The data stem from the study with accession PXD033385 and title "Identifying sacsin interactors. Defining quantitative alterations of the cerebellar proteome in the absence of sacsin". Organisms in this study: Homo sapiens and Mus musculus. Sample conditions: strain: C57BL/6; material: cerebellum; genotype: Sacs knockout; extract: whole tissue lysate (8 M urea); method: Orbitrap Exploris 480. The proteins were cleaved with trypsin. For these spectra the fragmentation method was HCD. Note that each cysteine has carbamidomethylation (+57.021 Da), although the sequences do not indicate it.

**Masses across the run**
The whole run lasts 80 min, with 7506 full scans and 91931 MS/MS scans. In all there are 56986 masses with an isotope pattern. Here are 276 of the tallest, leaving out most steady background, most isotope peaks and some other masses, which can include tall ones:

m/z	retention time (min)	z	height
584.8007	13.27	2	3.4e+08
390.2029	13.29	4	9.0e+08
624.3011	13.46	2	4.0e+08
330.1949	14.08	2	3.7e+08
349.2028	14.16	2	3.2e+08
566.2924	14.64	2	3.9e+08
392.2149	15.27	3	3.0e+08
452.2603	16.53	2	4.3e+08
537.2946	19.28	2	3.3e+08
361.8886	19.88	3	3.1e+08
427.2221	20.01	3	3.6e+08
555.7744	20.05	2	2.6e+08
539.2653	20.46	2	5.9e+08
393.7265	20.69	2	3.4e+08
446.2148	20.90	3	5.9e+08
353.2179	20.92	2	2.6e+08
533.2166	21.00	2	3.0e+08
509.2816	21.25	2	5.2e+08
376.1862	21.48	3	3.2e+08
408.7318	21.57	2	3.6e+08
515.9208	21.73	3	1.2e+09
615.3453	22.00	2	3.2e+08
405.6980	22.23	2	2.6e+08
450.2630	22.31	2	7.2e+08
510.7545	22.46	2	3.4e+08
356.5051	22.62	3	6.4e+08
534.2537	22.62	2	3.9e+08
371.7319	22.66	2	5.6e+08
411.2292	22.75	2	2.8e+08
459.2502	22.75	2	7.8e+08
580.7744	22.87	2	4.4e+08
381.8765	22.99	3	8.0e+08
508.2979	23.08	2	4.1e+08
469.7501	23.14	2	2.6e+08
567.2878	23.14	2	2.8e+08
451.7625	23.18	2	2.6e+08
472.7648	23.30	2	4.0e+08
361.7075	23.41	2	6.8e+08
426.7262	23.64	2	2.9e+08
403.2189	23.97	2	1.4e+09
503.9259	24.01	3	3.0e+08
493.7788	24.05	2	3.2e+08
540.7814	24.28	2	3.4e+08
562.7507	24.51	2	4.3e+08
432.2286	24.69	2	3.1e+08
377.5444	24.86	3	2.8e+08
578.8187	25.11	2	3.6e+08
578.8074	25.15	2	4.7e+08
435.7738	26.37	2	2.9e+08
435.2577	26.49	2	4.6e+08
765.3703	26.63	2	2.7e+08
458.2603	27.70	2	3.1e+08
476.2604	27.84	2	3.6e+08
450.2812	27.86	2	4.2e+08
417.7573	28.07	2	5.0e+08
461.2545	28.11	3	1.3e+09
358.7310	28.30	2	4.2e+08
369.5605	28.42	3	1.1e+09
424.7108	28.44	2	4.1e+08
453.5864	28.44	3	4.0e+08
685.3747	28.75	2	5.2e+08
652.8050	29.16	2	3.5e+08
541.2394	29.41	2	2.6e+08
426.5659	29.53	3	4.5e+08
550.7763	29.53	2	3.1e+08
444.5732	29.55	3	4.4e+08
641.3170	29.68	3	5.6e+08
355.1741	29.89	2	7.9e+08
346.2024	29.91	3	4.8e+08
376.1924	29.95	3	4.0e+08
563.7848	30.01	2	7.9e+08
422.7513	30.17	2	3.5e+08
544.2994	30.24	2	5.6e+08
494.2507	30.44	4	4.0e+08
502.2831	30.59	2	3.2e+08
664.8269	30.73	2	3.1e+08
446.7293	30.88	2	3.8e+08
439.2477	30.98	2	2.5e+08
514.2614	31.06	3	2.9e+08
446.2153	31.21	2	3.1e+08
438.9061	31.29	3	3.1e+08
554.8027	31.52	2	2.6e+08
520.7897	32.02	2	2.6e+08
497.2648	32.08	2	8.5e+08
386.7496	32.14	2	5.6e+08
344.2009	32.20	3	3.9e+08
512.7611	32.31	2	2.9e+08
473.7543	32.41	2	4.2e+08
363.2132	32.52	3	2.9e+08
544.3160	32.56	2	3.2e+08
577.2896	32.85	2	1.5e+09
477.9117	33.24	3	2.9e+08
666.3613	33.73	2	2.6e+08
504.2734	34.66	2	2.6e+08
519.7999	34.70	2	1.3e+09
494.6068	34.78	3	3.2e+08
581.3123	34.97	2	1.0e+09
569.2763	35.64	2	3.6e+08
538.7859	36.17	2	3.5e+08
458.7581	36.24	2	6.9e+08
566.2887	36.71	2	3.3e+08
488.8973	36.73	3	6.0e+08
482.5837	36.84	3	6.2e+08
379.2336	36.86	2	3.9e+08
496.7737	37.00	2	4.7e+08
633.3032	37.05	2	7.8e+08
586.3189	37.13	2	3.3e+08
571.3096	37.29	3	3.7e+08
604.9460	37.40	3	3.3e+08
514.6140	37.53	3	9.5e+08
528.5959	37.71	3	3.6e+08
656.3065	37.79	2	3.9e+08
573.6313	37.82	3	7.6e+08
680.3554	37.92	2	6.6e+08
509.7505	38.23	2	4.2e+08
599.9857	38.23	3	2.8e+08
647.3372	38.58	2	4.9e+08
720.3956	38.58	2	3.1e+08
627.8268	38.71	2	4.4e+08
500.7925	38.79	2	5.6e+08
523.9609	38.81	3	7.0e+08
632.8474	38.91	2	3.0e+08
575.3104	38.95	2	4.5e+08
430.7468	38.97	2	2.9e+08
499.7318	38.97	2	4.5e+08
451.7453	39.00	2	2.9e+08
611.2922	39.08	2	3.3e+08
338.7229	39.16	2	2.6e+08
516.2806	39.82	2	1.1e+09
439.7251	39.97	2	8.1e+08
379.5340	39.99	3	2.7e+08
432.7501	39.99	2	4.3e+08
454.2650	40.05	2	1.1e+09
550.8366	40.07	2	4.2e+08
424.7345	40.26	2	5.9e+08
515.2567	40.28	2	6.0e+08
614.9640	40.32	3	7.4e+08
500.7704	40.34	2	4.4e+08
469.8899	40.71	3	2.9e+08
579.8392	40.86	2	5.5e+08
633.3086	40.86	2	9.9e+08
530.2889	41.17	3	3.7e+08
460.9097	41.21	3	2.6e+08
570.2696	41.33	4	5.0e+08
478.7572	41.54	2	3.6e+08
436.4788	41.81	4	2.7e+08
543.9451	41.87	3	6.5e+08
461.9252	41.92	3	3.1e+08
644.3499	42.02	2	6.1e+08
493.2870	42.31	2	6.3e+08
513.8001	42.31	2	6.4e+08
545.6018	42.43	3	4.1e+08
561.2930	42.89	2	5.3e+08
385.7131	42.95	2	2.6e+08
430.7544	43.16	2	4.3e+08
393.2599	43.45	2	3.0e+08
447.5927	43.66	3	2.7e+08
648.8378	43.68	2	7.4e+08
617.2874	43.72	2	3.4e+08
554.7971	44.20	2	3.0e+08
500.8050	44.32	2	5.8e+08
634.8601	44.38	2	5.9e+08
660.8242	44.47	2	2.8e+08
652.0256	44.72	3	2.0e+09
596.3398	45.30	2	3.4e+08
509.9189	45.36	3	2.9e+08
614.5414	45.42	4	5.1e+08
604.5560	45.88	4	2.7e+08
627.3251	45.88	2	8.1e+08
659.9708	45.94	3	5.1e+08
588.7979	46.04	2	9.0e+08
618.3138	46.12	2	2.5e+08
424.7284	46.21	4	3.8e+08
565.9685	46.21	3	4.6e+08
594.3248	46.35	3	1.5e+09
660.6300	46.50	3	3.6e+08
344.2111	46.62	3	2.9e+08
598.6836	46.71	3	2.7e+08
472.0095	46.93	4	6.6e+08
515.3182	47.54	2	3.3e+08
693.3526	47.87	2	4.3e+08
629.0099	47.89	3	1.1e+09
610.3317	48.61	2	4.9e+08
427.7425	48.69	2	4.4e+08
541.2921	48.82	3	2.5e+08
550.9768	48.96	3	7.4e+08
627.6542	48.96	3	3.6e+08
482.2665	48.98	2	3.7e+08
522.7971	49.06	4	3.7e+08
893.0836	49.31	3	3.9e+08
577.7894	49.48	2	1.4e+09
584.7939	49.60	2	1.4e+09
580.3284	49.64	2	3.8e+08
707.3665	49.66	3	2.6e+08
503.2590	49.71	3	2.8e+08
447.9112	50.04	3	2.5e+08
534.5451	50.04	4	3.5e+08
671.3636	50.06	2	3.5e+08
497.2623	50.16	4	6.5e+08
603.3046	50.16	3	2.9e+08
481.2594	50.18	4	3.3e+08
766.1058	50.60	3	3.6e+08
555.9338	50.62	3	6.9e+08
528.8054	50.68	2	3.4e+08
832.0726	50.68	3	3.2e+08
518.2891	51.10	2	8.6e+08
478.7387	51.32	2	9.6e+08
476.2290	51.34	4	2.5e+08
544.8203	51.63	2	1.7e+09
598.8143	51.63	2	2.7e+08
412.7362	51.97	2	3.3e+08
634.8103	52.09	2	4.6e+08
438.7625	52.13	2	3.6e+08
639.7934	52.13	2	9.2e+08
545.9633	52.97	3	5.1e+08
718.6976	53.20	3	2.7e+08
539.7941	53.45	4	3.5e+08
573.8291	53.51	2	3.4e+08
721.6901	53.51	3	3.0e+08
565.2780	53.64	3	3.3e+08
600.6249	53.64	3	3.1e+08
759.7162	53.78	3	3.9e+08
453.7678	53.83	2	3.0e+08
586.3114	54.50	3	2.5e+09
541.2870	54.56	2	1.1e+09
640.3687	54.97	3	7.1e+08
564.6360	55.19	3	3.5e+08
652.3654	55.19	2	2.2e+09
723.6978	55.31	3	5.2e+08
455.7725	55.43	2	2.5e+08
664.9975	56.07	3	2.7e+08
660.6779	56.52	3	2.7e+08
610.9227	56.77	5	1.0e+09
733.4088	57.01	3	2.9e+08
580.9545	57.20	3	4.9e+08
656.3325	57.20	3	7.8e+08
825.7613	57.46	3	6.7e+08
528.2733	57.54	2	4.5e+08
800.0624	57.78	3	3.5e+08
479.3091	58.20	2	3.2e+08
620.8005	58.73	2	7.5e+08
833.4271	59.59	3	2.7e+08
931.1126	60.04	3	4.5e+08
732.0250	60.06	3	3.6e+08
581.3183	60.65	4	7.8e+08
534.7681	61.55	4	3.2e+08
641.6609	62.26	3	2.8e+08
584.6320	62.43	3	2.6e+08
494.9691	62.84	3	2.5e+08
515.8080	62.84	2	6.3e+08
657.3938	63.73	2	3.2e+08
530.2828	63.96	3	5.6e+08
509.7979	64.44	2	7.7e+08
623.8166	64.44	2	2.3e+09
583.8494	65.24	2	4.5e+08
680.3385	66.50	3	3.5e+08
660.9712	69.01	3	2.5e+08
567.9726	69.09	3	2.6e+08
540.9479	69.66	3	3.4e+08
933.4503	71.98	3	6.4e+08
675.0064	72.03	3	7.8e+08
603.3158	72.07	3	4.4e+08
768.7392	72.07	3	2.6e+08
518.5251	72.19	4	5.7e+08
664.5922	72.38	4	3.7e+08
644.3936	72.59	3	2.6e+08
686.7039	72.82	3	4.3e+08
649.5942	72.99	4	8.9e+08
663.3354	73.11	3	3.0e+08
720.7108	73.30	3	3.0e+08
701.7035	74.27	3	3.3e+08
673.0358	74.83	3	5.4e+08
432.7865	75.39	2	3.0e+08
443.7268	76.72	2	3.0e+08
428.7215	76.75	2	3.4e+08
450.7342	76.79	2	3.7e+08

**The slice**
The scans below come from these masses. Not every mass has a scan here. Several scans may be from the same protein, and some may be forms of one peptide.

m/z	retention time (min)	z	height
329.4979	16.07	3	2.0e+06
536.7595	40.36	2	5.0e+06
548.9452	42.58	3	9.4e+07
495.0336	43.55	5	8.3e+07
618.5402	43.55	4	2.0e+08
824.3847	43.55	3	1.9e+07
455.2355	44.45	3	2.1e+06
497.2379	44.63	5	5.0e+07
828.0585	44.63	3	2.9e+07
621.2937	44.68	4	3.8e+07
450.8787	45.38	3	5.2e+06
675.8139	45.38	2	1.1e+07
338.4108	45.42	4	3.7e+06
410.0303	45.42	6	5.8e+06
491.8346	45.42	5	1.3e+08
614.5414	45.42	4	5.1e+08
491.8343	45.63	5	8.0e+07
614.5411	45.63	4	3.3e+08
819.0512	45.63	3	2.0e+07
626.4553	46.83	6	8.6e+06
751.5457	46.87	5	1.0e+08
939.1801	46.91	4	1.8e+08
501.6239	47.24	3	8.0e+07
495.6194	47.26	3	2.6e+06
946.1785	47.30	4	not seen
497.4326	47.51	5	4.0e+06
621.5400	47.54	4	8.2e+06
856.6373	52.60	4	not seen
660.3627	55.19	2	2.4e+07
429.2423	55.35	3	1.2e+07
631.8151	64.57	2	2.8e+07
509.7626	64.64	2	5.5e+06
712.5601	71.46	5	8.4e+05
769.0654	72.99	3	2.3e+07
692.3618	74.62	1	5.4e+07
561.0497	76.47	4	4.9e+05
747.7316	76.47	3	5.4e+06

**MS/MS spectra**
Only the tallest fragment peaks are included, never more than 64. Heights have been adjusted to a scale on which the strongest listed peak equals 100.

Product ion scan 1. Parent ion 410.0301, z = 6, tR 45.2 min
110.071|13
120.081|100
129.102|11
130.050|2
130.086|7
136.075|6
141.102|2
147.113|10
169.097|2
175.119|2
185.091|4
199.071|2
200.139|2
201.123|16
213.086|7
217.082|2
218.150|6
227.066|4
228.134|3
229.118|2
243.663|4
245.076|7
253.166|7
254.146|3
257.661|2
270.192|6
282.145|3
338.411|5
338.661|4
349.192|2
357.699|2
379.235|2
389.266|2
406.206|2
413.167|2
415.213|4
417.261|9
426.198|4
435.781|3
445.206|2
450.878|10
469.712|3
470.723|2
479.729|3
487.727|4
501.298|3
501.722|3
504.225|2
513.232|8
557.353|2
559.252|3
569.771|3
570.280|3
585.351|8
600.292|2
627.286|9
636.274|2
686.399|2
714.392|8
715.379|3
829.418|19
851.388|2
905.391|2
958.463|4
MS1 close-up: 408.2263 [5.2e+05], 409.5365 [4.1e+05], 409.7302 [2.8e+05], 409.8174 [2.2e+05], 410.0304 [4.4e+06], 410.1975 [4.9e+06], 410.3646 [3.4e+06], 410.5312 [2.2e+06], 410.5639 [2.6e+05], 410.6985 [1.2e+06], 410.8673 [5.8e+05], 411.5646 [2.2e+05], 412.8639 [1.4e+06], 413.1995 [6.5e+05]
Leading candidate: LRFPAEDEFPDLSSHNNHMAK (0.99)
Explained peaks: 110.071 -> immonium H, 120.081 -> immonium F, 129.102 -> y1-18, 130.086 -> y1-17, 141.102 -> internal-PA-28, 147.113 -> y1, 169.097 -> internal-PA, 185.091 -> internal-PD-28, 200.139 -> y2-18, 201.123 -> y2-17, 213.086 -> internal-PD, 217.082 -> internal-ED-28, 218.150 -> y2, 227.066 -> internal-ED-18, 229.118 -> internal-DL, 245.076 -> internal-ED, 253.166 -> b2-17, 257.661 -> b4^2, 270.192 -> b2, 349.192 -> y3, 357.699 -> b6^2, 389.266 -> a3, 406.206 -> b7-18^2, 413.167 -> internal-PAED, 415.213 -> b7^2, 417.261 -> b3, 426.198 -> y7^2, 445.206 -> internal-FPAE, 450.878 -> y12^3, 469.712 -> y8^2, 479.729 -> b8^2, 504.225 -> y9-18^2, 513.232 -> y9^2, 557.353 -> a5, 569.771 -> y10^2, 585.351 -> b5, 600.292 -> y5, 627.286 -> y11^2, 686.399 -> a6, 714.392 -> b6, 829.418 -> b7, 851.388 -> y7, 958.463 -> b8

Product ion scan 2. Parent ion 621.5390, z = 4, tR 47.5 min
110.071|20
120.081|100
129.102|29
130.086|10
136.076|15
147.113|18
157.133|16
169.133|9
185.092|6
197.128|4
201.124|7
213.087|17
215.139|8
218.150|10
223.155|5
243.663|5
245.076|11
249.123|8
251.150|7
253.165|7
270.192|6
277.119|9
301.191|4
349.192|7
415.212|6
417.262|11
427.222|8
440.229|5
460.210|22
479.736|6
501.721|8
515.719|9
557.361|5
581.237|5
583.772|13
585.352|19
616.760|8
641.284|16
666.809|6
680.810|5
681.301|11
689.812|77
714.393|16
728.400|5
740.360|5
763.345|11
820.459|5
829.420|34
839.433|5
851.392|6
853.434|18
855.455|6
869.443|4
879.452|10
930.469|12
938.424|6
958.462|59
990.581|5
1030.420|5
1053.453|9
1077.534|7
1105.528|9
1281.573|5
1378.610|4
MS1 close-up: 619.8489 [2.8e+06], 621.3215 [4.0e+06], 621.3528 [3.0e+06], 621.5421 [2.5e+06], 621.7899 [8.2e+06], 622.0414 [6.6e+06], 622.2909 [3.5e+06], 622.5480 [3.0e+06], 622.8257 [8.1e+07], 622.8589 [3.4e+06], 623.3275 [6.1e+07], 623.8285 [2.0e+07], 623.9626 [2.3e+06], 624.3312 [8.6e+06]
Against scan 1, the neutral mass is about 27.99 Da heavier. Recurring here: scan 1's b7, b7^2, b8, b8^2, y1, y2, y3 and y7. Shifted by that mass, divided by the ion's charge: that scan's y10^2 to 583.772, y11^2 to 641.284, y12^3 to 460.210.
Leading candidate: LRFPAEDEFPDLS[Formyl]SHNNHMAK (0.85); alternatively LRFPAEDEFPDLSS[Formyl]HNNHMAK (0.05)
Explained peaks, taking the likeliest candidate: 110.071 -> immonium H, 120.081 -> immonium F, 129.102 -> y1-18, 130.086 -> y1-17, 147.113 -> y1, 185.092 -> internal-PD-28, 201.124 -> y2-17, 213.087 -> internal-PD, 218.150 -> y2, 245.076 -> internal-ED, 249.123 -> internal-EF-28, 253.165 -> b2-17, 270.192 -> b2, 277.119 -> internal-EF, 349.192 -> y3, 415.212 -> b7^2, 417.262 -> b3, 460.210 -> y12^3, 479.736 -> b8^2, 583.772 -> y10^2, 585.352 -> b5, 641.284 -> y11^2, 680.810 -> y12-18^2, 681.301 -> y12-17^2, 689.812 -> y12^2, 714.393 -> b6, 763.345 -> y13^2, 829.420 -> b7, 851.392 -> y7, 930.469 -> a8, 938.424 -> y8, 958.462 -> b8, 1053.453 -> y9, 1077.534 -> a9, 1105.528 -> b9, 1281.573 -> y11, 1378.610 -> y12

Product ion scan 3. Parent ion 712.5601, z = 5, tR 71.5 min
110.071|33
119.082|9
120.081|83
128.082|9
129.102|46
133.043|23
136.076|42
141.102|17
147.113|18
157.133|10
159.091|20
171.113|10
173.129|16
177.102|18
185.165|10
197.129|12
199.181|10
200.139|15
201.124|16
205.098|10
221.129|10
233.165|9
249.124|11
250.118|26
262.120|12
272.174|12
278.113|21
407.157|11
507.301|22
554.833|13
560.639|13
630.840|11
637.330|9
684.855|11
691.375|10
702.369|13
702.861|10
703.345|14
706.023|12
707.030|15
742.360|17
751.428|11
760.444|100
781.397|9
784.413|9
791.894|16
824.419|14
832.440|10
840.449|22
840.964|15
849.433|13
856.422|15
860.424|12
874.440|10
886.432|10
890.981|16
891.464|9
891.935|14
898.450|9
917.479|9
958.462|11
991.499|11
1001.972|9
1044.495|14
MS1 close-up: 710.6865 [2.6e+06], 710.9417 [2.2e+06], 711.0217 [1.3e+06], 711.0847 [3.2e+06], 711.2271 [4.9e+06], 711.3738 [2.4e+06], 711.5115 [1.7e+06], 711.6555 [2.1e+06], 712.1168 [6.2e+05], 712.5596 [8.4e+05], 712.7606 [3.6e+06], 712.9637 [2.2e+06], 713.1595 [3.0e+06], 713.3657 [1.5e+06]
Leading candidate: NYEFMWNPHLGYILTCPSNLGTGLRAGVHIK (0.60)
Explained peaks: 110.071 -> immonium H, 120.081 -> immonium F, 129.102 -> y1-18, 133.043 -> immonium C(cam), 136.076 -> immonium Y, 147.113 -> y1, 159.091 -> immonium W, 171.113 -> internal-LG, 250.118 -> a2, 278.113 -> b2, 407.157 -> b3, 507.301 -> y15^3, 554.833 -> y11^2, 560.639 -> y16^3, 751.428 -> y15-18^2, 760.444 -> y15^2, 840.449 -> y16^2, 890.981 -> y17^2

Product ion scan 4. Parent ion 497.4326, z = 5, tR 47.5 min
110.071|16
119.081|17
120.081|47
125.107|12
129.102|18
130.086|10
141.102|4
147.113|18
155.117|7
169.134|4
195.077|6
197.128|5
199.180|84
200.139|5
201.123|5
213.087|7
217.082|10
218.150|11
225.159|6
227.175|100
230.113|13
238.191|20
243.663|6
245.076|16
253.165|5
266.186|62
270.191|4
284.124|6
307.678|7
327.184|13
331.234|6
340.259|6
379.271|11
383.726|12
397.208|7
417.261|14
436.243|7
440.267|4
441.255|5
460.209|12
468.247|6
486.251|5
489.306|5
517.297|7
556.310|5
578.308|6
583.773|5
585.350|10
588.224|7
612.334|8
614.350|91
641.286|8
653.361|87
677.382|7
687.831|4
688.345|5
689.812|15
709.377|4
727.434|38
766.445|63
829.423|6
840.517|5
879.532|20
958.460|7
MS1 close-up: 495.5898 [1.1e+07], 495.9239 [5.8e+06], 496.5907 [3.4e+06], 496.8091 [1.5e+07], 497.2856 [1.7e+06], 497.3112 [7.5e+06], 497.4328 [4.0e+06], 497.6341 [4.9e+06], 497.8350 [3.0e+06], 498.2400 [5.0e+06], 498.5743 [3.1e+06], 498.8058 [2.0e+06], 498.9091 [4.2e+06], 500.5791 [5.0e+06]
Leading candidate: LRFPAEDEFPDLS[Formyl]SHNNHMAK (0.45); alternatively LRFPAEDEFPDLSS[Formyl]HNNHMAK (0.45)
Explained peaks, taking the likeliest candidate: 110.071 -> immonium H, 120.081 -> immonium F, 129.102 -> y1-18, 130.086 -> y1-17, 147.113 -> y1, 200.139 -> y2-18, 201.123 -> y2-17, 218.150 -> y2, 253.165 -> b2-17, 270.191 -> b2, 417.261 -> b3, 460.209 -> y12^3, 486.251 -> y4, 583.773 -> y10^2, 585.350 -> b5, 641.286 -> y11^2, 689.812 -> y12^2, 829.423 -> b7, 958.460 -> b8

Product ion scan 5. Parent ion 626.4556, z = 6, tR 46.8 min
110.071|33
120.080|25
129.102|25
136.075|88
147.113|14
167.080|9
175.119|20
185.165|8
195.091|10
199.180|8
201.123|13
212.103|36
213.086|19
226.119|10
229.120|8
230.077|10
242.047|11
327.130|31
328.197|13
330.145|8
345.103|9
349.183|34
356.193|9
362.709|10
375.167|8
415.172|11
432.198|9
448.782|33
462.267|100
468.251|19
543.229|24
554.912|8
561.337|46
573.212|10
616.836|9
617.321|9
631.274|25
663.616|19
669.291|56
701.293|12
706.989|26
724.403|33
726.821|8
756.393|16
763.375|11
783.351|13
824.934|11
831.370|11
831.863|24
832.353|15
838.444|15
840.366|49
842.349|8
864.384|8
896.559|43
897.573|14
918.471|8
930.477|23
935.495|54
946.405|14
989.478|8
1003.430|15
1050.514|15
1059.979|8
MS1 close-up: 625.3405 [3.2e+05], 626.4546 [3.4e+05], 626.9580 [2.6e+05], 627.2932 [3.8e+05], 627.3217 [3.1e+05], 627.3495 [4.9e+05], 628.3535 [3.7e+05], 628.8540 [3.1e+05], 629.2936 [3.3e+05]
Leading candidate: HGGYQPSDEHKTDLNPDNLQGGDDLDPNYVLSSR (0.99)
Explained peaks: 110.071 -> immonium H, 136.075 -> immonium Y, 175.119 -> y1, 195.091 -> b2, 201.123 -> internal-LS, 212.103 -> internal-NP, 213.086 -> internal-PD, 226.119 -> internal-QP, 229.120 -> internal-DL, 230.077 -> internal-DN, 327.130 -> internal-NPD, 345.103 -> internal-GGDD, 349.183 -> y3, 356.193 -> internal-NLQ, 362.709 -> y6^2, 375.167 -> internal-PNY, 415.172 -> b4, 462.267 -> y4, 468.251 -> y8^2, 543.229 -> b5, 561.337 -> y5, 631.274 -> b17^3, 669.291 -> b12^2, 706.989 -> b19^3, 724.403 -> y6, 726.821 -> b13^2, 783.351 -> b14^2, 831.370 -> b15-18^2, 831.863 -> b15-17^2, 838.444 -> y7, 840.366 -> b15^2, 842.349 -> b8, 864.384 -> b24^3, 918.471 -> y8-17, 935.495 -> y8, 946.405 -> b17^2, 989.478 -> y18^2, 1003.430 -> b18^2, 1050.514 -> y9, 1059.979 -> b19^2

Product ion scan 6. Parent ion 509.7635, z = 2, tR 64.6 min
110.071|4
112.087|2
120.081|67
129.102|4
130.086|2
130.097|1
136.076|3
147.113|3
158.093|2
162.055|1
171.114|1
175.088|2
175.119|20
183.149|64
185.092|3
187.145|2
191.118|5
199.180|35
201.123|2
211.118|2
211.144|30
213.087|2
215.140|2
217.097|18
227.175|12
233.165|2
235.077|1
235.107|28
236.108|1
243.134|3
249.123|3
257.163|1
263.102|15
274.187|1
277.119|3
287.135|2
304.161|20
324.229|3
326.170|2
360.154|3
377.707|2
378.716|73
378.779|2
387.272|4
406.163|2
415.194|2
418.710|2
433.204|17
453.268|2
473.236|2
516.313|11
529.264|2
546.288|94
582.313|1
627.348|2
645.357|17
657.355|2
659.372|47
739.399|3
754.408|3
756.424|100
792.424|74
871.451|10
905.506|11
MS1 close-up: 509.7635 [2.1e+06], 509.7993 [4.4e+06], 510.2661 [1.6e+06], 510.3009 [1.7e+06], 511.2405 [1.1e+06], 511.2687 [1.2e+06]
Leading candidate: FDPIIEER (0.99)
Explained peaks: 112.087 -> immonium R-17, 120.081 -> immonium F, 158.093 -> y1-17, 175.119 -> y1, 183.149 -> internal-PI-28, 185.092 -> internal-DP-28, 199.180 -> internal-II-28, 211.144 -> internal-PI, 213.087 -> internal-DP, 215.140 -> internal-IE-28, 227.175 -> internal-II, 235.107 -> a2, 243.134 -> internal-IE, 263.102 -> b2, 287.135 -> y2-17, 304.161 -> y2, 324.229 -> internal-PII, 326.170 -> internal-DPI, 360.154 -> b3, 378.716 -> y6^2, 415.194 -> y3-18, 433.204 -> y3, 453.268 -> internal-PIIE, 473.236 -> b4, 529.264 -> y4-17, 546.288 -> y4, 582.313 -> internal-PIIEE, 659.372 -> y5, 739.399 -> y6-17, 756.424 -> y6, 871.451 -> y7

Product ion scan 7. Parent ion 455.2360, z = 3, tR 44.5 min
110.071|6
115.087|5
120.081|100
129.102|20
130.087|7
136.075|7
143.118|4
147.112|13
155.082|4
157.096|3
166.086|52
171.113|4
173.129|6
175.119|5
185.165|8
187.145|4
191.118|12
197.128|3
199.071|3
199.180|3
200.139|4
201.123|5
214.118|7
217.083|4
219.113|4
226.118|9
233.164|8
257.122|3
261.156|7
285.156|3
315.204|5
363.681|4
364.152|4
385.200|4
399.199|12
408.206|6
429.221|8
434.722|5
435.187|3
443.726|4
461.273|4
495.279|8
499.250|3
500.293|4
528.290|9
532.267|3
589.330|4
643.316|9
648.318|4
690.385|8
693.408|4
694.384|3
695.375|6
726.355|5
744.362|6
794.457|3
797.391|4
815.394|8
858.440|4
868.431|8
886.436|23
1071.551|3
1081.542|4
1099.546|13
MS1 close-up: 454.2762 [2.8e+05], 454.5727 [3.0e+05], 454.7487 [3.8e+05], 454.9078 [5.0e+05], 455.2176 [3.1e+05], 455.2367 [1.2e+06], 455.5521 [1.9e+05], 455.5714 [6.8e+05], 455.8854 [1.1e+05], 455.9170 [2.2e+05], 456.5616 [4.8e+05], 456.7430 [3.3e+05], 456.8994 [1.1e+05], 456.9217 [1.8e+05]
Leading candidate: RGTGGVDTAAVGGVF (0.99)
Explained peaks: 120.081 -> immonium F, 129.102 -> internal-GV-28, 143.118 -> internal-AV-28, 157.096 -> internal-GV, 166.086 -> y1, 171.113 -> internal-AV, 199.071 -> internal-DT-18, 214.118 -> internal-GGV, 217.083 -> internal-DT, 285.156 -> internal-AVGG, 363.681 -> b8-18^2, 399.199 -> b9-18^2, 408.206 -> b9^2, 429.221 -> b5, 434.722 -> b10-18^2, 443.726 -> b10^2, 500.293 -> a6, 528.290 -> b6, 643.316 -> b7, 726.355 -> b8-18, 744.362 -> b8, 797.391 -> b9-18, 815.394 -> b9, 858.440 -> a10, 868.431 -> b10-18, 886.436 -> b10, 1071.551 -> a13, 1081.542 -> b13-18, 1099.546 -> b13

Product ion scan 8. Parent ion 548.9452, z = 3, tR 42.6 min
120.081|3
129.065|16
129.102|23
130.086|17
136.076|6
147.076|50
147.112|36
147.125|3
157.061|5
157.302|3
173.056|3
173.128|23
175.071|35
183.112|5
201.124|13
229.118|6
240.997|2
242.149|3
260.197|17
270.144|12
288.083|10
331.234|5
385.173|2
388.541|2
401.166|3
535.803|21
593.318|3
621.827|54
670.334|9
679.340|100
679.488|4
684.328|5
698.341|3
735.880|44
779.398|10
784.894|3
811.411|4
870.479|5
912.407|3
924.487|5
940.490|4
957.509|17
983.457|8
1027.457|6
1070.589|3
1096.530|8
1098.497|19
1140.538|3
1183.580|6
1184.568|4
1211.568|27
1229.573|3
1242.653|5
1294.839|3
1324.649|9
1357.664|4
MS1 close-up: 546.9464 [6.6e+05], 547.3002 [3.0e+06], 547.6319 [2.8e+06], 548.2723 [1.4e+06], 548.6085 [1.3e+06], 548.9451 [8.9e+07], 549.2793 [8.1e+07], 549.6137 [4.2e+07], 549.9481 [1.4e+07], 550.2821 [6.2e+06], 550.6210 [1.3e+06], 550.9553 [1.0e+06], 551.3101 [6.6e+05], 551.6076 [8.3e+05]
Leading candidate: SSLDGDLSGRYYALK (0.99)
Explained peaks: 129.102 -> y1-18, 130.086 -> y1-17, 136.076 -> immonium Y, 147.076 -> a2, 147.112 -> y1, 157.061 -> b2-18, 173.056 -> internal-DG, 173.128 -> internal-SL-28, 175.071 -> b2, 183.112 -> internal-SL-18, 201.124 -> internal-SL, 229.118 -> internal-LD, 260.197 -> y2, 270.144 -> b3-18, 288.083 -> internal-DGD, 331.234 -> y3, 385.173 -> b4-18, 401.166 -> internal-LDGD, 535.803 -> y9^2, 593.318 -> y10^2, 621.827 -> y11^2, 670.334 -> y12-18^2, 679.340 -> y12^2, 735.880 -> y13^2, 779.398 -> y14^2, 870.479 -> y7, 940.490 -> y8-17, 957.509 -> y8, 1070.589 -> y9, 1242.653 -> y11, 1357.664 -> y12

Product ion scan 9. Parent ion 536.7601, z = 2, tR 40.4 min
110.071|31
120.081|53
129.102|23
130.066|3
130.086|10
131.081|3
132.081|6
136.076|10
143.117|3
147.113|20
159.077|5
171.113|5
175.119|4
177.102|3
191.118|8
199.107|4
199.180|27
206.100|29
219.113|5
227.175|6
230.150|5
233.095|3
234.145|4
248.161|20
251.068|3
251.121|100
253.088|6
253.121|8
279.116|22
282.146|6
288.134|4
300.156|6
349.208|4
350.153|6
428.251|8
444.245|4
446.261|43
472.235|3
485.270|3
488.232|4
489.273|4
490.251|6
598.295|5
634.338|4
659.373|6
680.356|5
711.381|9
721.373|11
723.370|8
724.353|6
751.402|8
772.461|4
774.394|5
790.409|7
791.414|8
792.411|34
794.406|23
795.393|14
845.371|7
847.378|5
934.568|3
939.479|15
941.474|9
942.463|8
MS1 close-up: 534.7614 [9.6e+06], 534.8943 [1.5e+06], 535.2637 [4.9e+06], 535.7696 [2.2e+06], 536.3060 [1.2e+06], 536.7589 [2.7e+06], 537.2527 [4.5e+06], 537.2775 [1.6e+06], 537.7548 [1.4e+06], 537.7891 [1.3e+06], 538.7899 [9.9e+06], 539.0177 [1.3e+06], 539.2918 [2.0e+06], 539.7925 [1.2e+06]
Leading candidate: MFASFIDNK (0.98)
Explained peaks: 120.081 -> immonium F, 129.102 -> y1-18, 130.086 -> y1-17, 147.113 -> y1, 251.121 -> a2, 279.116 -> b2, 350.153 -> b3, 472.235 -> y4-17, 489.273 -> y4, 723.370 -> y6, 794.406 -> y7, 941.474 -> y8

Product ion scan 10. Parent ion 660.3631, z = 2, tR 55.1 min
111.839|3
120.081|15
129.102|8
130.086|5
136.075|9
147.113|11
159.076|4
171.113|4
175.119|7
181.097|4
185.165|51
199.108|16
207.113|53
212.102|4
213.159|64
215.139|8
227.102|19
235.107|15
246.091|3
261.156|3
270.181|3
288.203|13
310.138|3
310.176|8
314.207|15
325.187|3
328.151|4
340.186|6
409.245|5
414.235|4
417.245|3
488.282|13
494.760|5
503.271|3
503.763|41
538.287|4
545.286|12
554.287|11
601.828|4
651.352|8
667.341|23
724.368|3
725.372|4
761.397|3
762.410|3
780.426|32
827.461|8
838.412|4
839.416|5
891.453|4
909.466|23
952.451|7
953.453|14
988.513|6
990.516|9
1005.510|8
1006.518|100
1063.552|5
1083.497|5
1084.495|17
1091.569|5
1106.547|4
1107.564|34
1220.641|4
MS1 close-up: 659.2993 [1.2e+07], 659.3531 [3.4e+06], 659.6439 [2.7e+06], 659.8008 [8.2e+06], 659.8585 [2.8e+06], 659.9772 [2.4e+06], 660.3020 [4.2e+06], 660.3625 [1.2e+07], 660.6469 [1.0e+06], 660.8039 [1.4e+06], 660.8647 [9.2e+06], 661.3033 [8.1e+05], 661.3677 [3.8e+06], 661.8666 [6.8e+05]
Leading candidate: unassigned

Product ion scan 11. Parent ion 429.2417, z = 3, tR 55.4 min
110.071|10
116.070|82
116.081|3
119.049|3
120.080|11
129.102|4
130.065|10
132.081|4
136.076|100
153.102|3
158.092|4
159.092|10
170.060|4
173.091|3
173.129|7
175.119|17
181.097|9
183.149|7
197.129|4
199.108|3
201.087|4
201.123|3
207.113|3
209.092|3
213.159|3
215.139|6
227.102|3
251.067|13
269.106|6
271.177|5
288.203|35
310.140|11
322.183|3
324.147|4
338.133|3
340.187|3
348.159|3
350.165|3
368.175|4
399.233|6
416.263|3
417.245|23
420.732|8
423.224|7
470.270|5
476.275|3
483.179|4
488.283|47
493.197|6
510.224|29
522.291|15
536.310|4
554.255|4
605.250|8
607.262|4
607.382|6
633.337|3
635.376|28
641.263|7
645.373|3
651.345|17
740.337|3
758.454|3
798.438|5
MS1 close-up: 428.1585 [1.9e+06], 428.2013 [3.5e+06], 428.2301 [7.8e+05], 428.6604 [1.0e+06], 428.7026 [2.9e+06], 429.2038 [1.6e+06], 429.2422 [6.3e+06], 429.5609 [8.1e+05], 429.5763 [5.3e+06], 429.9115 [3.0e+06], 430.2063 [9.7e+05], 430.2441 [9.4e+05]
Leading candidate: VLT[Dehydrated]PELYAELR (0.75); alternatively VLTPE[Dehydrated]LYAELR (0.15)
Explained peaks, taking the likeliest candidate: 136.076 -> immonium Y, 153.102 -> internal-T[Dehydrated]P-28, 158.092 -> y1-17, 173.091 -> internal-AE-28, 175.119 -> y1, 181.097 -> internal-T[Dehydrated]P, 197.129 -> internal-LT[Dehydrated], 199.108 -> internal-PE-28, 201.087 -> internal-AE, 209.092 -> internal-PE-18, 213.159 -> b2, 227.102 -> internal-PE, 271.177 -> y2-17, 288.203 -> y2, 310.140 -> internal-T[Dehydrated]PE, 340.187 -> internal-PEL, 399.233 -> y3-18, 417.245 -> y3, 423.224 -> internal-LT[Dehydrated]PE, 470.270 -> y4-18, 488.283 -> y4, 522.291 -> b5, 607.382 -> a6, 633.337 -> y5-18, 635.376 -> b6, 651.345 -> y5, 798.438 -> b7

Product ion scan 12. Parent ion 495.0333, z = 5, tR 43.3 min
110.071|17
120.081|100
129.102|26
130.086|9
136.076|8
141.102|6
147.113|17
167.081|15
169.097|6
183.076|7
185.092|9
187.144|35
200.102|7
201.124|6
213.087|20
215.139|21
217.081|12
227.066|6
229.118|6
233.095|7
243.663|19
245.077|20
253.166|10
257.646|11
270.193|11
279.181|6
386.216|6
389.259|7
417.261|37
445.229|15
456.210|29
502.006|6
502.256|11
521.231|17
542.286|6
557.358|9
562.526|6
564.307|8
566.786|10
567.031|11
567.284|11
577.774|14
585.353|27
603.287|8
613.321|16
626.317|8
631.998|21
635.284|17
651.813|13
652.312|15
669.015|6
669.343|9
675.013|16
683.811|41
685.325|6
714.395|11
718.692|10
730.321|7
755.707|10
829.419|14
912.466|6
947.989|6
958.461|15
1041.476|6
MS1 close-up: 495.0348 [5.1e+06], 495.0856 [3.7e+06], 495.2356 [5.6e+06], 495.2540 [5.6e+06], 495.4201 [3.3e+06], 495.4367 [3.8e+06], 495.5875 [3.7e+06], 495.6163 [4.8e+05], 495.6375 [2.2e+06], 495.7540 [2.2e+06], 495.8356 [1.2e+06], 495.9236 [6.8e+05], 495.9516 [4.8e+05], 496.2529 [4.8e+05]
Relative to scan 1, this peptide measures about 15.99 Da heavier. The peaks in common include scan 1's b2, b3, b5, b6, b7, b8 and y1. Moved by the same mass, divided by the ion's charge: scan 1's y9^2 to 521.231, y10^2 to 577.774, y11^2 to 635.284, y12^3 to 456.210.
Leading candidate: LRFPAEDEFPDLSSHNNHM[Oxidation]AK (0.99)
Explained peaks: 110.071 -> immonium H, 120.081 -> immonium F, 129.102 -> y1-18, 130.086 -> y1-17, 141.102 -> internal-PA-28, 147.113 -> y1, 169.097 -> internal-PA, 185.092 -> internal-PD-28, 201.124 -> y2-17, 213.087 -> internal-PD, 217.081 -> internal-ED-28, 227.066 -> internal-ED-18, 229.118 -> internal-DL, 245.077 -> internal-ED, 253.166 -> b2-17, 270.193 -> b2, 417.261 -> b3, 456.210 -> y12^3, 521.231 -> y9^2, 557.358 -> a5, 577.774 -> y10^2, 585.353 -> b5, 603.287 -> y11-64^2, 635.284 -> y11^2, 651.813 -> y12-64^2, 652.312 -> y12-64^2 isotope, 683.811 -> y12^2, 714.395 -> b6, 730.321 -> y6, 829.419 -> b7, 958.461 -> b8

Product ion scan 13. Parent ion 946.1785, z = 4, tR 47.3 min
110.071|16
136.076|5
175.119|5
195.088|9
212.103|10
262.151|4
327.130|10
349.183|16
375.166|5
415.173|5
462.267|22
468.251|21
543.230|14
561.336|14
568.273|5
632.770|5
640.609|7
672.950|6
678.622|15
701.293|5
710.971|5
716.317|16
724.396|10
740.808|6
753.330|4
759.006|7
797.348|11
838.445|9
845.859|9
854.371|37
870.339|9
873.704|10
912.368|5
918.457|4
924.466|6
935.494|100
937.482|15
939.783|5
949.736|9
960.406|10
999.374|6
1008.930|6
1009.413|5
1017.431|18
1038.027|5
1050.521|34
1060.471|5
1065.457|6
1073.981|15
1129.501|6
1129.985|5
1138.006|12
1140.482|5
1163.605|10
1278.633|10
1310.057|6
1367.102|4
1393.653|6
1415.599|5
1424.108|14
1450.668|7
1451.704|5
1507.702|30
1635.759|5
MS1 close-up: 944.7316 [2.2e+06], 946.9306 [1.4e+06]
Against scan 5, the neutral mass is about 27.99 Da heavier. Shared peaks include scan 5's y3, y4, y5, y6, y7, y8, y8^2 and y9. Shifted by that mass, divided by the ion's charge: that scan's b8 to 870.339, b13^2 to 740.808, b14^2 to 797.348, b15^2 to 854.371, b17^2 to 960.406.
Leading candidate: HGGYQPS[Formyl]DEHKTDLNPDNLQGGDDLDPNYVLSSR (0.85)
Explained peaks: 110.071 -> immonium H, 136.076 -> immonium Y, 175.119 -> y1, 195.088 -> b2, 212.103 -> internal-NP, 262.151 -> y2, 327.130 -> internal-NPD, 349.183 -> y3, 375.166 -> internal-PNY, 415.173 -> b4, 462.267 -> y4, 468.251 -> y8^2, 543.230 -> b5, 561.336 -> y5, 568.273 -> internal-PDNLQ, 632.770 -> b11^2, 640.609 -> b17^3, 678.622 -> b18^3, 716.317 -> b19^3, 724.396 -> y6, 740.808 -> b13^2, 759.006 -> b20^3, 797.348 -> b14^2, 838.445 -> y7, 845.859 -> b15-17^2, 854.371 -> b15^2, 870.339 -> b8, 873.704 -> b24^3, 935.494 -> y8, 949.736 -> b26^3, 960.406 -> b17^2, 999.374 -> b9, 1008.930 -> b18-17^2, 1017.431 -> b18^2, 1050.521 -> y9, 1065.457 -> b19-17^2, 1073.981 -> b19^2, 1129.501 -> b20-17^2, 1138.006 -> b20^2, 1163.605 -> y10, 1278.633 -> y11, 1310.057 -> b24^2, 1393.653 -> y12, 1415.599 -> b26-17^2, 1424.108 -> b26^2, 1450.668 -> y13, 1507.702 -> y14, 1635.759 -> y15

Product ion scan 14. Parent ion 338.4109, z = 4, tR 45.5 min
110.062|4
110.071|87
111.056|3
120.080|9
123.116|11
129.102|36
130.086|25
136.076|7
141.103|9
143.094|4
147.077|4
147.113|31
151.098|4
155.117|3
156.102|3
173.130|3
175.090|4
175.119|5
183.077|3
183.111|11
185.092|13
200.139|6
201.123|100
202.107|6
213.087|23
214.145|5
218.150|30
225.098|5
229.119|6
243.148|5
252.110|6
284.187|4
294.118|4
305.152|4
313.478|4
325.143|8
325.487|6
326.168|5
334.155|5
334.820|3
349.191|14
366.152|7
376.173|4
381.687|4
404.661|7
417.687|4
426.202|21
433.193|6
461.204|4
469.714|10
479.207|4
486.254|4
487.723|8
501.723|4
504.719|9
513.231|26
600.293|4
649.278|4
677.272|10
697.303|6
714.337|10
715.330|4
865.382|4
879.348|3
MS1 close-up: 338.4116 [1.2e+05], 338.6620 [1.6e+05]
Against scan 1, the neutral mass is about 1104.52 Da lighter. The two peak together, so the shorter may have broken off the longer in the ion source. The peaks in common include that scan's y1, y2, y3, y5, y7^2, y8^2 and y9^2.
Leading candidate: PDLSSHNNHMAK (0.99)
Explained peaks: 110.071 -> immonium H, 129.102 -> y1-18, 130.086 -> y1-17, 147.113 -> y1, 185.092 -> a2, 200.139 -> y2-18, 201.123 -> y2-17, 213.087 -> b2, 218.150 -> y2, 225.098 -> internal-SH, 229.119 -> internal-DL, 252.110 -> internal-HN, 313.478 -> y8^3, 326.168 -> b3, 334.155 -> p-17^4, 334.820 -> b9^3, 349.191 -> y3, 366.152 -> internal-HNN, 376.173 -> b7^2, 417.687 -> y7-17^2, 426.202 -> y7^2, 433.193 -> b8^2, 461.204 -> y8-17^2, 469.714 -> y8^2, 486.254 -> y4, 501.723 -> b9^2, 504.719 -> y9-17^2, 513.231 -> y9^2, 600.293 -> y5, 697.303 -> y6-17, 714.337 -> y6, 865.382 -> b8

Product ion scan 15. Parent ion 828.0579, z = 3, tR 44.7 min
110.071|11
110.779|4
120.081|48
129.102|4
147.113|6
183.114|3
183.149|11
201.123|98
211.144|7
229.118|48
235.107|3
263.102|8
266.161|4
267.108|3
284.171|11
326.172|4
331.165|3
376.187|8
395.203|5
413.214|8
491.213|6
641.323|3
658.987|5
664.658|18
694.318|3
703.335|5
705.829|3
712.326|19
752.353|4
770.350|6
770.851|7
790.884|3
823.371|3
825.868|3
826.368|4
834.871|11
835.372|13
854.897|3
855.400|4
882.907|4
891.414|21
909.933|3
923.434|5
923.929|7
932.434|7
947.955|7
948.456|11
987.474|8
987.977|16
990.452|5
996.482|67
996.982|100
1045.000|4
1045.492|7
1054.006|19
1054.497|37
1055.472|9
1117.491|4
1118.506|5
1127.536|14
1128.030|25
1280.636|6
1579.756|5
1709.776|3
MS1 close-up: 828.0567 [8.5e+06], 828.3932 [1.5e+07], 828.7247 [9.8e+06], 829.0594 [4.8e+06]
Leading candidate: DLFDPIIEERHGGYQPSDEHK (0.99)
Explained peaks: 110.071 -> immonium H, 120.081 -> immonium F, 129.102 -> y1-18, 147.113 -> y1, 183.149 -> internal-PI-28, 201.123 -> a2, 211.144 -> internal-PI, 229.118 -> b2, 235.107 -> internal-FD-28, 263.102 -> internal-FD, 266.161 -> y2-18, 267.108 -> internal-EH, 284.171 -> y2, 326.172 -> internal-DPI, 376.187 -> b3, 395.203 -> y3-18, 413.214 -> y3, 491.213 -> b4, 694.318 -> y6-18, 703.335 -> b12-17^2, 705.829 -> y12^2, 712.326 -> y6, 770.350 -> y13^2, 770.851 -> y13^2 isotope, 825.868 -> y14-18^2, 826.368 -> y14-18^2 isotope, 834.871 -> y14^2, 835.372 -> y14^2 isotope, 882.907 -> y15-17^2, 891.414 -> y15^2, 947.955 -> y16^2, 948.456 -> y16^2 isotope, 987.474 -> y17-18^2, 987.977 -> y17-17^2, 996.482 -> y17^2, 996.982 -> y17^2 isotope, 1117.491 -> y10, 1127.536 -> y19^2, 1128.030 -> y19^2 isotope

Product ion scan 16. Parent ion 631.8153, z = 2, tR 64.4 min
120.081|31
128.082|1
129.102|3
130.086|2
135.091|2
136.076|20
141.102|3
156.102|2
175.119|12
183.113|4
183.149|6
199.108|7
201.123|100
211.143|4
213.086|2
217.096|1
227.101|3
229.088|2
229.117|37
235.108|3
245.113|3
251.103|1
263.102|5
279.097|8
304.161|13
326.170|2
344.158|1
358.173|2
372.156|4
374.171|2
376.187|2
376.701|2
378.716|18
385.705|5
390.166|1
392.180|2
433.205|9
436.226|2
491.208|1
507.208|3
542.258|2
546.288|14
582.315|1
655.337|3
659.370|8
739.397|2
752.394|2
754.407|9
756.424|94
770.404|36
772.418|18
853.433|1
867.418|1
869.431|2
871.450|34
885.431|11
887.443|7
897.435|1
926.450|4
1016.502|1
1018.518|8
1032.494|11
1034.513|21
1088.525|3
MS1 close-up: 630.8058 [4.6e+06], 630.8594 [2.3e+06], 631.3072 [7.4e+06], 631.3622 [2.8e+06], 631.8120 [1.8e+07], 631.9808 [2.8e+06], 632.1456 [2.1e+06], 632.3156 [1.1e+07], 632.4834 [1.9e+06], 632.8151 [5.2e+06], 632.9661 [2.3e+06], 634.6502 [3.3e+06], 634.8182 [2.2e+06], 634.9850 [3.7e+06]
Leading candidate: none found

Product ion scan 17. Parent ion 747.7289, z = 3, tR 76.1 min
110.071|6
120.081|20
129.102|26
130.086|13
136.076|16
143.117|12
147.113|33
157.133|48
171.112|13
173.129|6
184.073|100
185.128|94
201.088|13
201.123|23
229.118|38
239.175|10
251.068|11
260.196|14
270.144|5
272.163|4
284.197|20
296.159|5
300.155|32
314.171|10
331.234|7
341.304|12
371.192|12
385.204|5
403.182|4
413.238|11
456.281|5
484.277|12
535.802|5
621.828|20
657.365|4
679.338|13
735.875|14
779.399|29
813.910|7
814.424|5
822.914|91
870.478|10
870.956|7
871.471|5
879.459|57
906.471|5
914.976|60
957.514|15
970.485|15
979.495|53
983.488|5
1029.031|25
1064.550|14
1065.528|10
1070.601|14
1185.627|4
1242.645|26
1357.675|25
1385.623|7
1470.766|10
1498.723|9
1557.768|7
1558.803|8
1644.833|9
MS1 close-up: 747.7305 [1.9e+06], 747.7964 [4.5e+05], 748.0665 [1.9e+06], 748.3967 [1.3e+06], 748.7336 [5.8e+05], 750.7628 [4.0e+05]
Compared with scan 8, the neutral mass is about 596.35 Da heavier. Shared peaks include scan 8's y9, y9^2, y11, y11^2, y12, y12^2, y13^2 and y14^2.
Leading candidate: LAVEALSSLDGDLSGRYYALK (0.99)
Explained peaks: 129.102 -> y1-18, 130.086 -> y1-17, 136.076 -> immonium Y, 143.117 -> internal-AV-28, 147.113 -> y1, 157.133 -> a2, 171.112 -> internal-AV, 173.129 -> internal-LS-28, 185.128 -> b2, 201.088 -> internal-EA, 201.123 -> internal-LS, 229.118 -> internal-VE, 260.196 -> y2, 272.163 -> internal-ALS, 284.197 -> b3, 296.159 -> internal-EAL-18, 300.155 -> internal-AVE, 314.171 -> internal-EAL, 331.234 -> y3, 371.192 -> internal-AVEA, 403.182 -> internal-SSLD, 413.238 -> b4, 456.281 -> a5, 484.277 -> b5, 535.802 -> y9^2, 621.828 -> y11^2, 657.365 -> y5, 679.338 -> y12^2, 735.875 -> y13^2, 779.399 -> y14^2, 813.910 -> y15-18^2, 822.914 -> y15^2, 870.478 -> y7, 879.459 -> y16^2, 906.471 -> y17-17^2, 914.976 -> y17^2, 957.514 -> y8, 970.485 -> y18-18^2, 979.495 -> y18^2, 1029.031 -> y19^2, 1064.550 -> y20^2, 1070.601 -> y9, 1185.627 -> y10, 1242.645 -> y11, 1357.675 -> y12, 1470.766 -> y13, 1644.833 -> y15

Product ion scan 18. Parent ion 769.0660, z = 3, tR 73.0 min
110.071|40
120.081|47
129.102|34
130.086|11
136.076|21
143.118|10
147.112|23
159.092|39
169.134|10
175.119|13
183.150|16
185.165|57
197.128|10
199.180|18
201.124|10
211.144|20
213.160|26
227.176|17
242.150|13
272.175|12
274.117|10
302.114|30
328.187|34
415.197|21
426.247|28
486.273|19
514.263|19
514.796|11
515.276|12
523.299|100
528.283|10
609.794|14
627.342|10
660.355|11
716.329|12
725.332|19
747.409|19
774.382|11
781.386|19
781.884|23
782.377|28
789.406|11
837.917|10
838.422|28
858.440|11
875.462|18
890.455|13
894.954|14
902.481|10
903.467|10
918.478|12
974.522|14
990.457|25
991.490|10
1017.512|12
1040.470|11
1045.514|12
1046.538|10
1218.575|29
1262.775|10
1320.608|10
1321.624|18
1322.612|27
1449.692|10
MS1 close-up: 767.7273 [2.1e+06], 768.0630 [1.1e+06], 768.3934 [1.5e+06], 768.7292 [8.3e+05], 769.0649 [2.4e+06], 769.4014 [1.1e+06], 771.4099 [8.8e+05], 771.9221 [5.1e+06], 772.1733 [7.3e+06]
Leading candidate: NADRLGFSEVELVQMVVDGVK (0.90)
Explained peaks: 120.081 -> immonium F, 129.102 -> y1-18, 130.086 -> y1-17, 147.112 -> y1, 609.794 -> b11^2, 747.409 -> y7, 774.382 -> b7, 858.440 -> y8-17, 875.462 -> y8, 894.954 -> b16^2, 974.522 -> y9, 990.457 -> b9, 1218.575 -> b11

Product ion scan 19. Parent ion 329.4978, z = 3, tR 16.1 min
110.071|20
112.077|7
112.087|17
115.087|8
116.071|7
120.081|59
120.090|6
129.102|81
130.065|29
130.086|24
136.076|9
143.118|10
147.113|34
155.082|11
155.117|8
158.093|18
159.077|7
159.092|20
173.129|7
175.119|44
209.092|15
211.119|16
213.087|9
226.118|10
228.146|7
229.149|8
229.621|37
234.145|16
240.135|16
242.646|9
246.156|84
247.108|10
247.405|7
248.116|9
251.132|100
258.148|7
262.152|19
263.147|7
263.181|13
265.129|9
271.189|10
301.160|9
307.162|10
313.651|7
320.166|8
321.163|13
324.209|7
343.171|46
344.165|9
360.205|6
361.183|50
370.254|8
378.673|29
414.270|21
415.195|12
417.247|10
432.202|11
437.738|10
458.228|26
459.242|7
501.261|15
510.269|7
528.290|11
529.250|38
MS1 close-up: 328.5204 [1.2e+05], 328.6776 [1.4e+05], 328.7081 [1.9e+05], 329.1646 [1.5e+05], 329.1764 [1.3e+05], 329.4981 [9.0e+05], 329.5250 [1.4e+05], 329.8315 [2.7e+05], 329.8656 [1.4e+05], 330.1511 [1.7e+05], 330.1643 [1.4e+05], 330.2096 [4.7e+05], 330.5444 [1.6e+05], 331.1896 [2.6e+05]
Leading candidate: ARDWPDAR (0.99)
Explained peaks: 112.087 -> immonium R-17, 158.093 -> y1-17, 159.092 -> immonium W, 175.119 -> y1, 211.119 -> b2-17, 228.146 -> b2, 229.621 -> y4^2, 246.156 -> y2, 265.129 -> b4^2, 313.651 -> b5^2, 343.171 -> b3, 361.183 -> y3, 529.250 -> b4

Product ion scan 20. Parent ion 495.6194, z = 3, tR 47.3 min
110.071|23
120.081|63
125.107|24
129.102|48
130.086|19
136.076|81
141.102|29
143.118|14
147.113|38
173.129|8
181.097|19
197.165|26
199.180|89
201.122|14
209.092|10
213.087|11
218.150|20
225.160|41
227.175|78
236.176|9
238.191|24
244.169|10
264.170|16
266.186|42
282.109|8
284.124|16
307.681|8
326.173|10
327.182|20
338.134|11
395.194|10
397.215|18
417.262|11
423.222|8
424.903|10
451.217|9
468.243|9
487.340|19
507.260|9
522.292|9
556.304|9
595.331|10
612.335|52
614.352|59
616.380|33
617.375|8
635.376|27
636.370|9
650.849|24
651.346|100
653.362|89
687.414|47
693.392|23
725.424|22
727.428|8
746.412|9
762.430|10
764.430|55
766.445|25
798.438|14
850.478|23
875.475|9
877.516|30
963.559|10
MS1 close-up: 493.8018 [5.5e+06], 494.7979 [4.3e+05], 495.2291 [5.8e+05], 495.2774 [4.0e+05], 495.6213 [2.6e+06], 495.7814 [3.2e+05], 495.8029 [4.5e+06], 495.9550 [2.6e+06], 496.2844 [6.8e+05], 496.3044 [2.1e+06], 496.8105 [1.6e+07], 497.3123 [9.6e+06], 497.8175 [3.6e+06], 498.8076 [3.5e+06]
Leading candidate: VLT[Dehydrated]PELYAELRAK (0.85)
Explained peaks: 129.102 -> y1-18, 130.086 -> y1-17, 136.076 -> immonium Y, 147.113 -> y1, 201.122 -> y2-17, 218.150 -> y2, 244.169 -> y4^2, 423.222 -> internal-LT[Dehydrated]PE, 424.903 -> y11^3, 522.292 -> b5, 595.331 -> y10^2, 616.380 -> y5, 635.376 -> b6, 687.414 -> y6, 693.392 -> y12^2, 798.438 -> b7, 850.478 -> y7, 963.559 -> y8

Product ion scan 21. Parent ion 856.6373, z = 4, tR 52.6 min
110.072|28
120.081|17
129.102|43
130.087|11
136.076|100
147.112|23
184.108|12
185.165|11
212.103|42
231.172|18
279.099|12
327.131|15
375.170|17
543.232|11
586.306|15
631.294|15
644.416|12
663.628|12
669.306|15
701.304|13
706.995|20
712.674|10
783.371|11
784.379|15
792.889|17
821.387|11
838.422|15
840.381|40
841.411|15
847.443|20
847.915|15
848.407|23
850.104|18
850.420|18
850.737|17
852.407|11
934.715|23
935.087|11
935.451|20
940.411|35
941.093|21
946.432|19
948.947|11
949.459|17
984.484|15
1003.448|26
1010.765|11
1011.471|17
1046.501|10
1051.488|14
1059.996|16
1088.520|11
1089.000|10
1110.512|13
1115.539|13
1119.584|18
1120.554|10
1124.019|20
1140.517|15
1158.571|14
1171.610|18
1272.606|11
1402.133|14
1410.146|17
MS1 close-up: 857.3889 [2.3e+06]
Relative to scan 5, this peptide measures about 330.17 Da lighter. Shared peaks include that scan's b5, b12^2, b15^2, b18^2, b19^2 and b19^3. Shifted by that mass: scan 5's y5 to 231.172 (y2 here).
Leading candidate: HGGYQPSDEHKTDLNPDNLQGGDDLDPNYVL (0.90)
Explained peaks: 110.072 -> immonium H, 136.076 -> immonium Y, 231.172 -> y2, 327.131 -> internal-NPD, 375.170 -> internal-PNY, 543.232 -> b5, 631.294 -> b17^3, 669.306 -> b12^2, 706.995 -> b19^3, 783.371 -> b14^2, 840.381 -> b15^2, 852.407 -> p-17^4, 940.411 -> b26^3, 946.432 -> b17^2, 1003.448 -> b18^2, 1010.765 -> b28^3, 1051.488 -> b19-17^2, 1059.996 -> b19^2, 1124.019 -> b20^2, 1158.571 -> y21^2, 1410.146 -> b26^2

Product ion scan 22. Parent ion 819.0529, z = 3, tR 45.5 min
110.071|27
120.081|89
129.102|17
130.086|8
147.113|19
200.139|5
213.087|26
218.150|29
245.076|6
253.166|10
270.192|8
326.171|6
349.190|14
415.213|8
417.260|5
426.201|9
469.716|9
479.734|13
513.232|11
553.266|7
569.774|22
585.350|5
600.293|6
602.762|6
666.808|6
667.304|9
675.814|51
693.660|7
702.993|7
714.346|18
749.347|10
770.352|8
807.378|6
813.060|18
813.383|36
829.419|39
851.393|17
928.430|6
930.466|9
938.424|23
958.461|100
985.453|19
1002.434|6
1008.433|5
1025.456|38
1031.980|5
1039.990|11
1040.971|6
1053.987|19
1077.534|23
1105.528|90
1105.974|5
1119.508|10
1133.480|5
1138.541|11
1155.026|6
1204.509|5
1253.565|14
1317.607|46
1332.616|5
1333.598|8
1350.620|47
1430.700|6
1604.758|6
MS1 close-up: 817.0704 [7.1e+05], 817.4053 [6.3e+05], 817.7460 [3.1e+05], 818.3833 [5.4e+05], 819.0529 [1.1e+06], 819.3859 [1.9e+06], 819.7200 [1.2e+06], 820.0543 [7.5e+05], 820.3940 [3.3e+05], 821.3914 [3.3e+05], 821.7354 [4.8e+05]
The same neutral mass as scan 1, in a different charge state and at about the same time. Shared peaks include that scan's y2, y3, y5, y7, y7^2, y8^2, y9^2 and y10^2.
Leading candidate: LRFPAEDEFPDLSSHNNHMAK (0.99)
Explained peaks: 110.071 -> immonium H, 120.081 -> immonium F, 129.102 -> y1-18, 130.086 -> y1-17, 147.113 -> y1, 200.139 -> y2-18, 213.087 -> internal-PD, 218.150 -> y2, 245.076 -> internal-ED, 253.166 -> b2-17, 270.192 -> b2, 326.171 -> internal-PDL, 349.190 -> y3, 415.213 -> b7^2, 417.260 -> b3, 426.201 -> y7^2, 469.716 -> y8^2, 479.734 -> b8^2, 513.232 -> y9^2, 553.266 -> b9^2, 569.774 -> y10^2, 585.350 -> b5, 600.293 -> y5, 666.808 -> y12-18^2, 667.304 -> y12-17^2, 675.814 -> y12^2, 749.347 -> y13^2, 813.383 -> p-17^3, 829.419 -> b7, 851.393 -> y7, 928.430 -> b16^2, 930.466 -> a8, 938.424 -> y8, 958.461 -> b8, 985.453 -> b17^2, 1008.433 -> y9-17, 1025.456 -> y9, 1053.987 -> b18^2, 1077.534 -> a9, 1105.528 -> b9, 1119.508 -> b19^2, 1138.541 -> y10, 1155.026 -> b20^2, 1253.565 -> y11, 1317.607 -> b11, 1332.616 -> y12-18, 1333.598 -> y12-17, 1350.620 -> y12, 1430.700 -> b12, 1604.758 -> b14

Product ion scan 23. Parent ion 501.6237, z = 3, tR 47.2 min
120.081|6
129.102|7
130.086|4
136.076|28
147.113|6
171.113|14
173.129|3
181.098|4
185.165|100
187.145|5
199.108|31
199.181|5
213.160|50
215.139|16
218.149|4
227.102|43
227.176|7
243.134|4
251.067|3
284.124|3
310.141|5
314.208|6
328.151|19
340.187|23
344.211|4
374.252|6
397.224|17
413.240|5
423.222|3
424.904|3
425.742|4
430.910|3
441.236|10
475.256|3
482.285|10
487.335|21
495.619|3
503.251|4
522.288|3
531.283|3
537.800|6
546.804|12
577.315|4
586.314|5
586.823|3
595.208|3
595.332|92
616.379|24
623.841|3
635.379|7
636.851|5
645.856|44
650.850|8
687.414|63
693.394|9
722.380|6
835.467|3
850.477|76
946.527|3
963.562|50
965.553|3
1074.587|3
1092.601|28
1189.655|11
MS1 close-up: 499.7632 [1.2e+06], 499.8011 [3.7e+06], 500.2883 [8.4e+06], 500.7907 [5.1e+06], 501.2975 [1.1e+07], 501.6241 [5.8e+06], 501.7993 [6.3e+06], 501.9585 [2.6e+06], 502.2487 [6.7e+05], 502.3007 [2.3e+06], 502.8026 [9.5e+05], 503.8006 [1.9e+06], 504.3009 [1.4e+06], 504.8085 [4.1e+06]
Relative to scan 20, the neutral mass is about 18.01 Da heavier. The peaks in common include scan 20's y1, y2, y5, y6, y7, y8 and y10^2. Shifted by that mass, divided by the ion's charge: that scan's y11^3 to 430.910.
Leading candidate: VLTPELYAELRAK (0.99)
Explained peaks: 129.102 -> y1-18, 130.086 -> y1-17, 136.076 -> immonium Y, 147.113 -> y1, 171.113 -> internal-TP-28, 181.098 -> internal-TP-18, 185.165 -> a2, 187.145 -> internal-LT-28, 199.108 -> internal-TP, 213.160 -> b2, 215.139 -> internal-LT, 218.149 -> y2, 227.102 -> internal-PE, 243.134 -> internal-EL, 310.141 -> internal-TPE-18, 314.208 -> b3, 328.151 -> internal-TPE, 340.187 -> internal-PEL, 344.211 -> y6^2, 374.252 -> y3, 397.224 -> y10^3, 425.742 -> y7^2, 430.910 -> y11^3, 441.236 -> internal-LTPE, 482.285 -> y8^2, 487.335 -> y4, 495.619 -> p-18^3, 503.251 -> internal-PELY, 522.288 -> b5-18, 537.800 -> y9-18^2, 546.804 -> y9^2, 586.823 -> y10-17^2, 595.332 -> y10^2, 616.379 -> y5, 635.379 -> b6-18, 636.851 -> y11-18^2, 645.856 -> y11^2, 687.414 -> y6, 693.394 -> y12-18^2, 850.477 -> y7, 946.527 -> y8-17, 963.562 -> y8, 1074.587 -> y9-18, 1092.601 -> y9, 1189.655 -> y10

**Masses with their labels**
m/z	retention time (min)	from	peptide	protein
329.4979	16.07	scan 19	ARDWPDAR	Ckb (or a close relative)
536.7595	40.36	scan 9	MFASFIDNK	Dennd5a
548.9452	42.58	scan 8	SSLDGDLSGRYYALK	Ckb
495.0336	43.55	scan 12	LRFPAEDEFPDLSSHNNHM[Oxidation]AK	Ckb
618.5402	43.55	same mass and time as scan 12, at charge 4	LRFPAEDEFPDLSSHNNHM[Oxidation]AK	Ckb
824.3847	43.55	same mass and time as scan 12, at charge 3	LRFPAEDEFPDLSSHNNHM[Oxidation]AK	Ckb
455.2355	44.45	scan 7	RGTGGVDTAAVGGVF	Ckb
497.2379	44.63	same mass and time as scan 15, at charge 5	DLFDPIIEERHGGYQPSDEHK	Ckb
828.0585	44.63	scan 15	DLFDPIIEERHGGYQPSDEHK	Ckb
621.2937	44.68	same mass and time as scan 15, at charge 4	DLFDPIIEERHGGYQPSDEHK	Ckb
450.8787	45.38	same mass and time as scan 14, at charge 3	PDLSSHNNHMAK	Ckb
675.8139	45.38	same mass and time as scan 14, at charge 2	PDLSSHNNHMAK	Ckb
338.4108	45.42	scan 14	PDLSSHNNHMAK	Ckb
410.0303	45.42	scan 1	LRFPAEDEFPDLSSHNNHMAK	Ckb
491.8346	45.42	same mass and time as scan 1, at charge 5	LRFPAEDEFPDLSSHNNHMAK	Ckb
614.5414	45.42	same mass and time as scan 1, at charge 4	LRFPAEDEFPDLSSHNNHMAK	Ckb
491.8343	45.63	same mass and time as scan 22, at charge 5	LRFPAEDEFPDLSSHNNHMAK	Ckb
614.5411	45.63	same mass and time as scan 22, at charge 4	LRFPAEDEFPDLSSHNNHMAK	Ckb
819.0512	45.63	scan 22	LRFPAEDEFPDLSSHNNHMAK	Ckb
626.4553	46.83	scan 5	HGGYQPSDEHKTDLNPDNLQGGDDLDPNYVLSSR	Ckb
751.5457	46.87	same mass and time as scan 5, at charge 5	HGGYQPSDEHKTDLNPDNLQGGDDLDPNYVLSSR	Ckb
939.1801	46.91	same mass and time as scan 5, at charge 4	HGGYQPSDEHKTDLNPDNLQGGDDLDPNYVLSSR	Ckb
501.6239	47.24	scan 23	VLTPELYAELRAK	Ckb
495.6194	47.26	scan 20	VLT[Dehydrated]PELYAELRAK	Ckb
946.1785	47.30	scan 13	HGGYQPS[Formyl]DEHKTDLNPDNLQGGDDLDPNYVLSSR	Ckb
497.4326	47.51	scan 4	LRFPAEDEFPDLS[Formyl]SHNNHMAK (site uncertain)	Ckb
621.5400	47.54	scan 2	LRFPAEDEFPDLS[Formyl]SHNNHMAK (site uncertain)	Ckb
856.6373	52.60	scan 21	HGGYQPSDEHKTDLNPDNLQGGDDLDPNYVL	Ckb
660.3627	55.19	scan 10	unlabelled	-
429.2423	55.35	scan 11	VLT[Dehydrated]PELYAELR (site uncertain)	Ckb
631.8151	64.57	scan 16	unlabelled	-
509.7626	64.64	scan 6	FDPIIEER	Ckb
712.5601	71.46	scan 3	NYEFMWNPHLGYILTCPSNLGTGLRAGVHIK (uncertain)	Ckb, if the peptide is right
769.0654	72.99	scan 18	NADRLGFSEVELVQMVVDGVK	Ckb
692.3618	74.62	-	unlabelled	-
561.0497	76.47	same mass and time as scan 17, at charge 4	LAVEALSSLDGDLSGRYYALK	Ckb
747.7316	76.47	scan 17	LAVEALSSLDGDLSGRYYALK	Ckb

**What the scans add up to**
- Scans 1, 2, 4, 5, 6, 7, 8, 11, 12, 13, 14, 15, 17, 18, 19, 20, 21, 22 and 23: 13 peptides of Creatine kinase B-type (Ckb, Q04447). These scans cover residues 12-45, 87-130, 157-177, 208-215, 320-334 and 338-358 of its 381 residues. 1 of the peptides could also come from a close relative. Scan 3 may belong here too.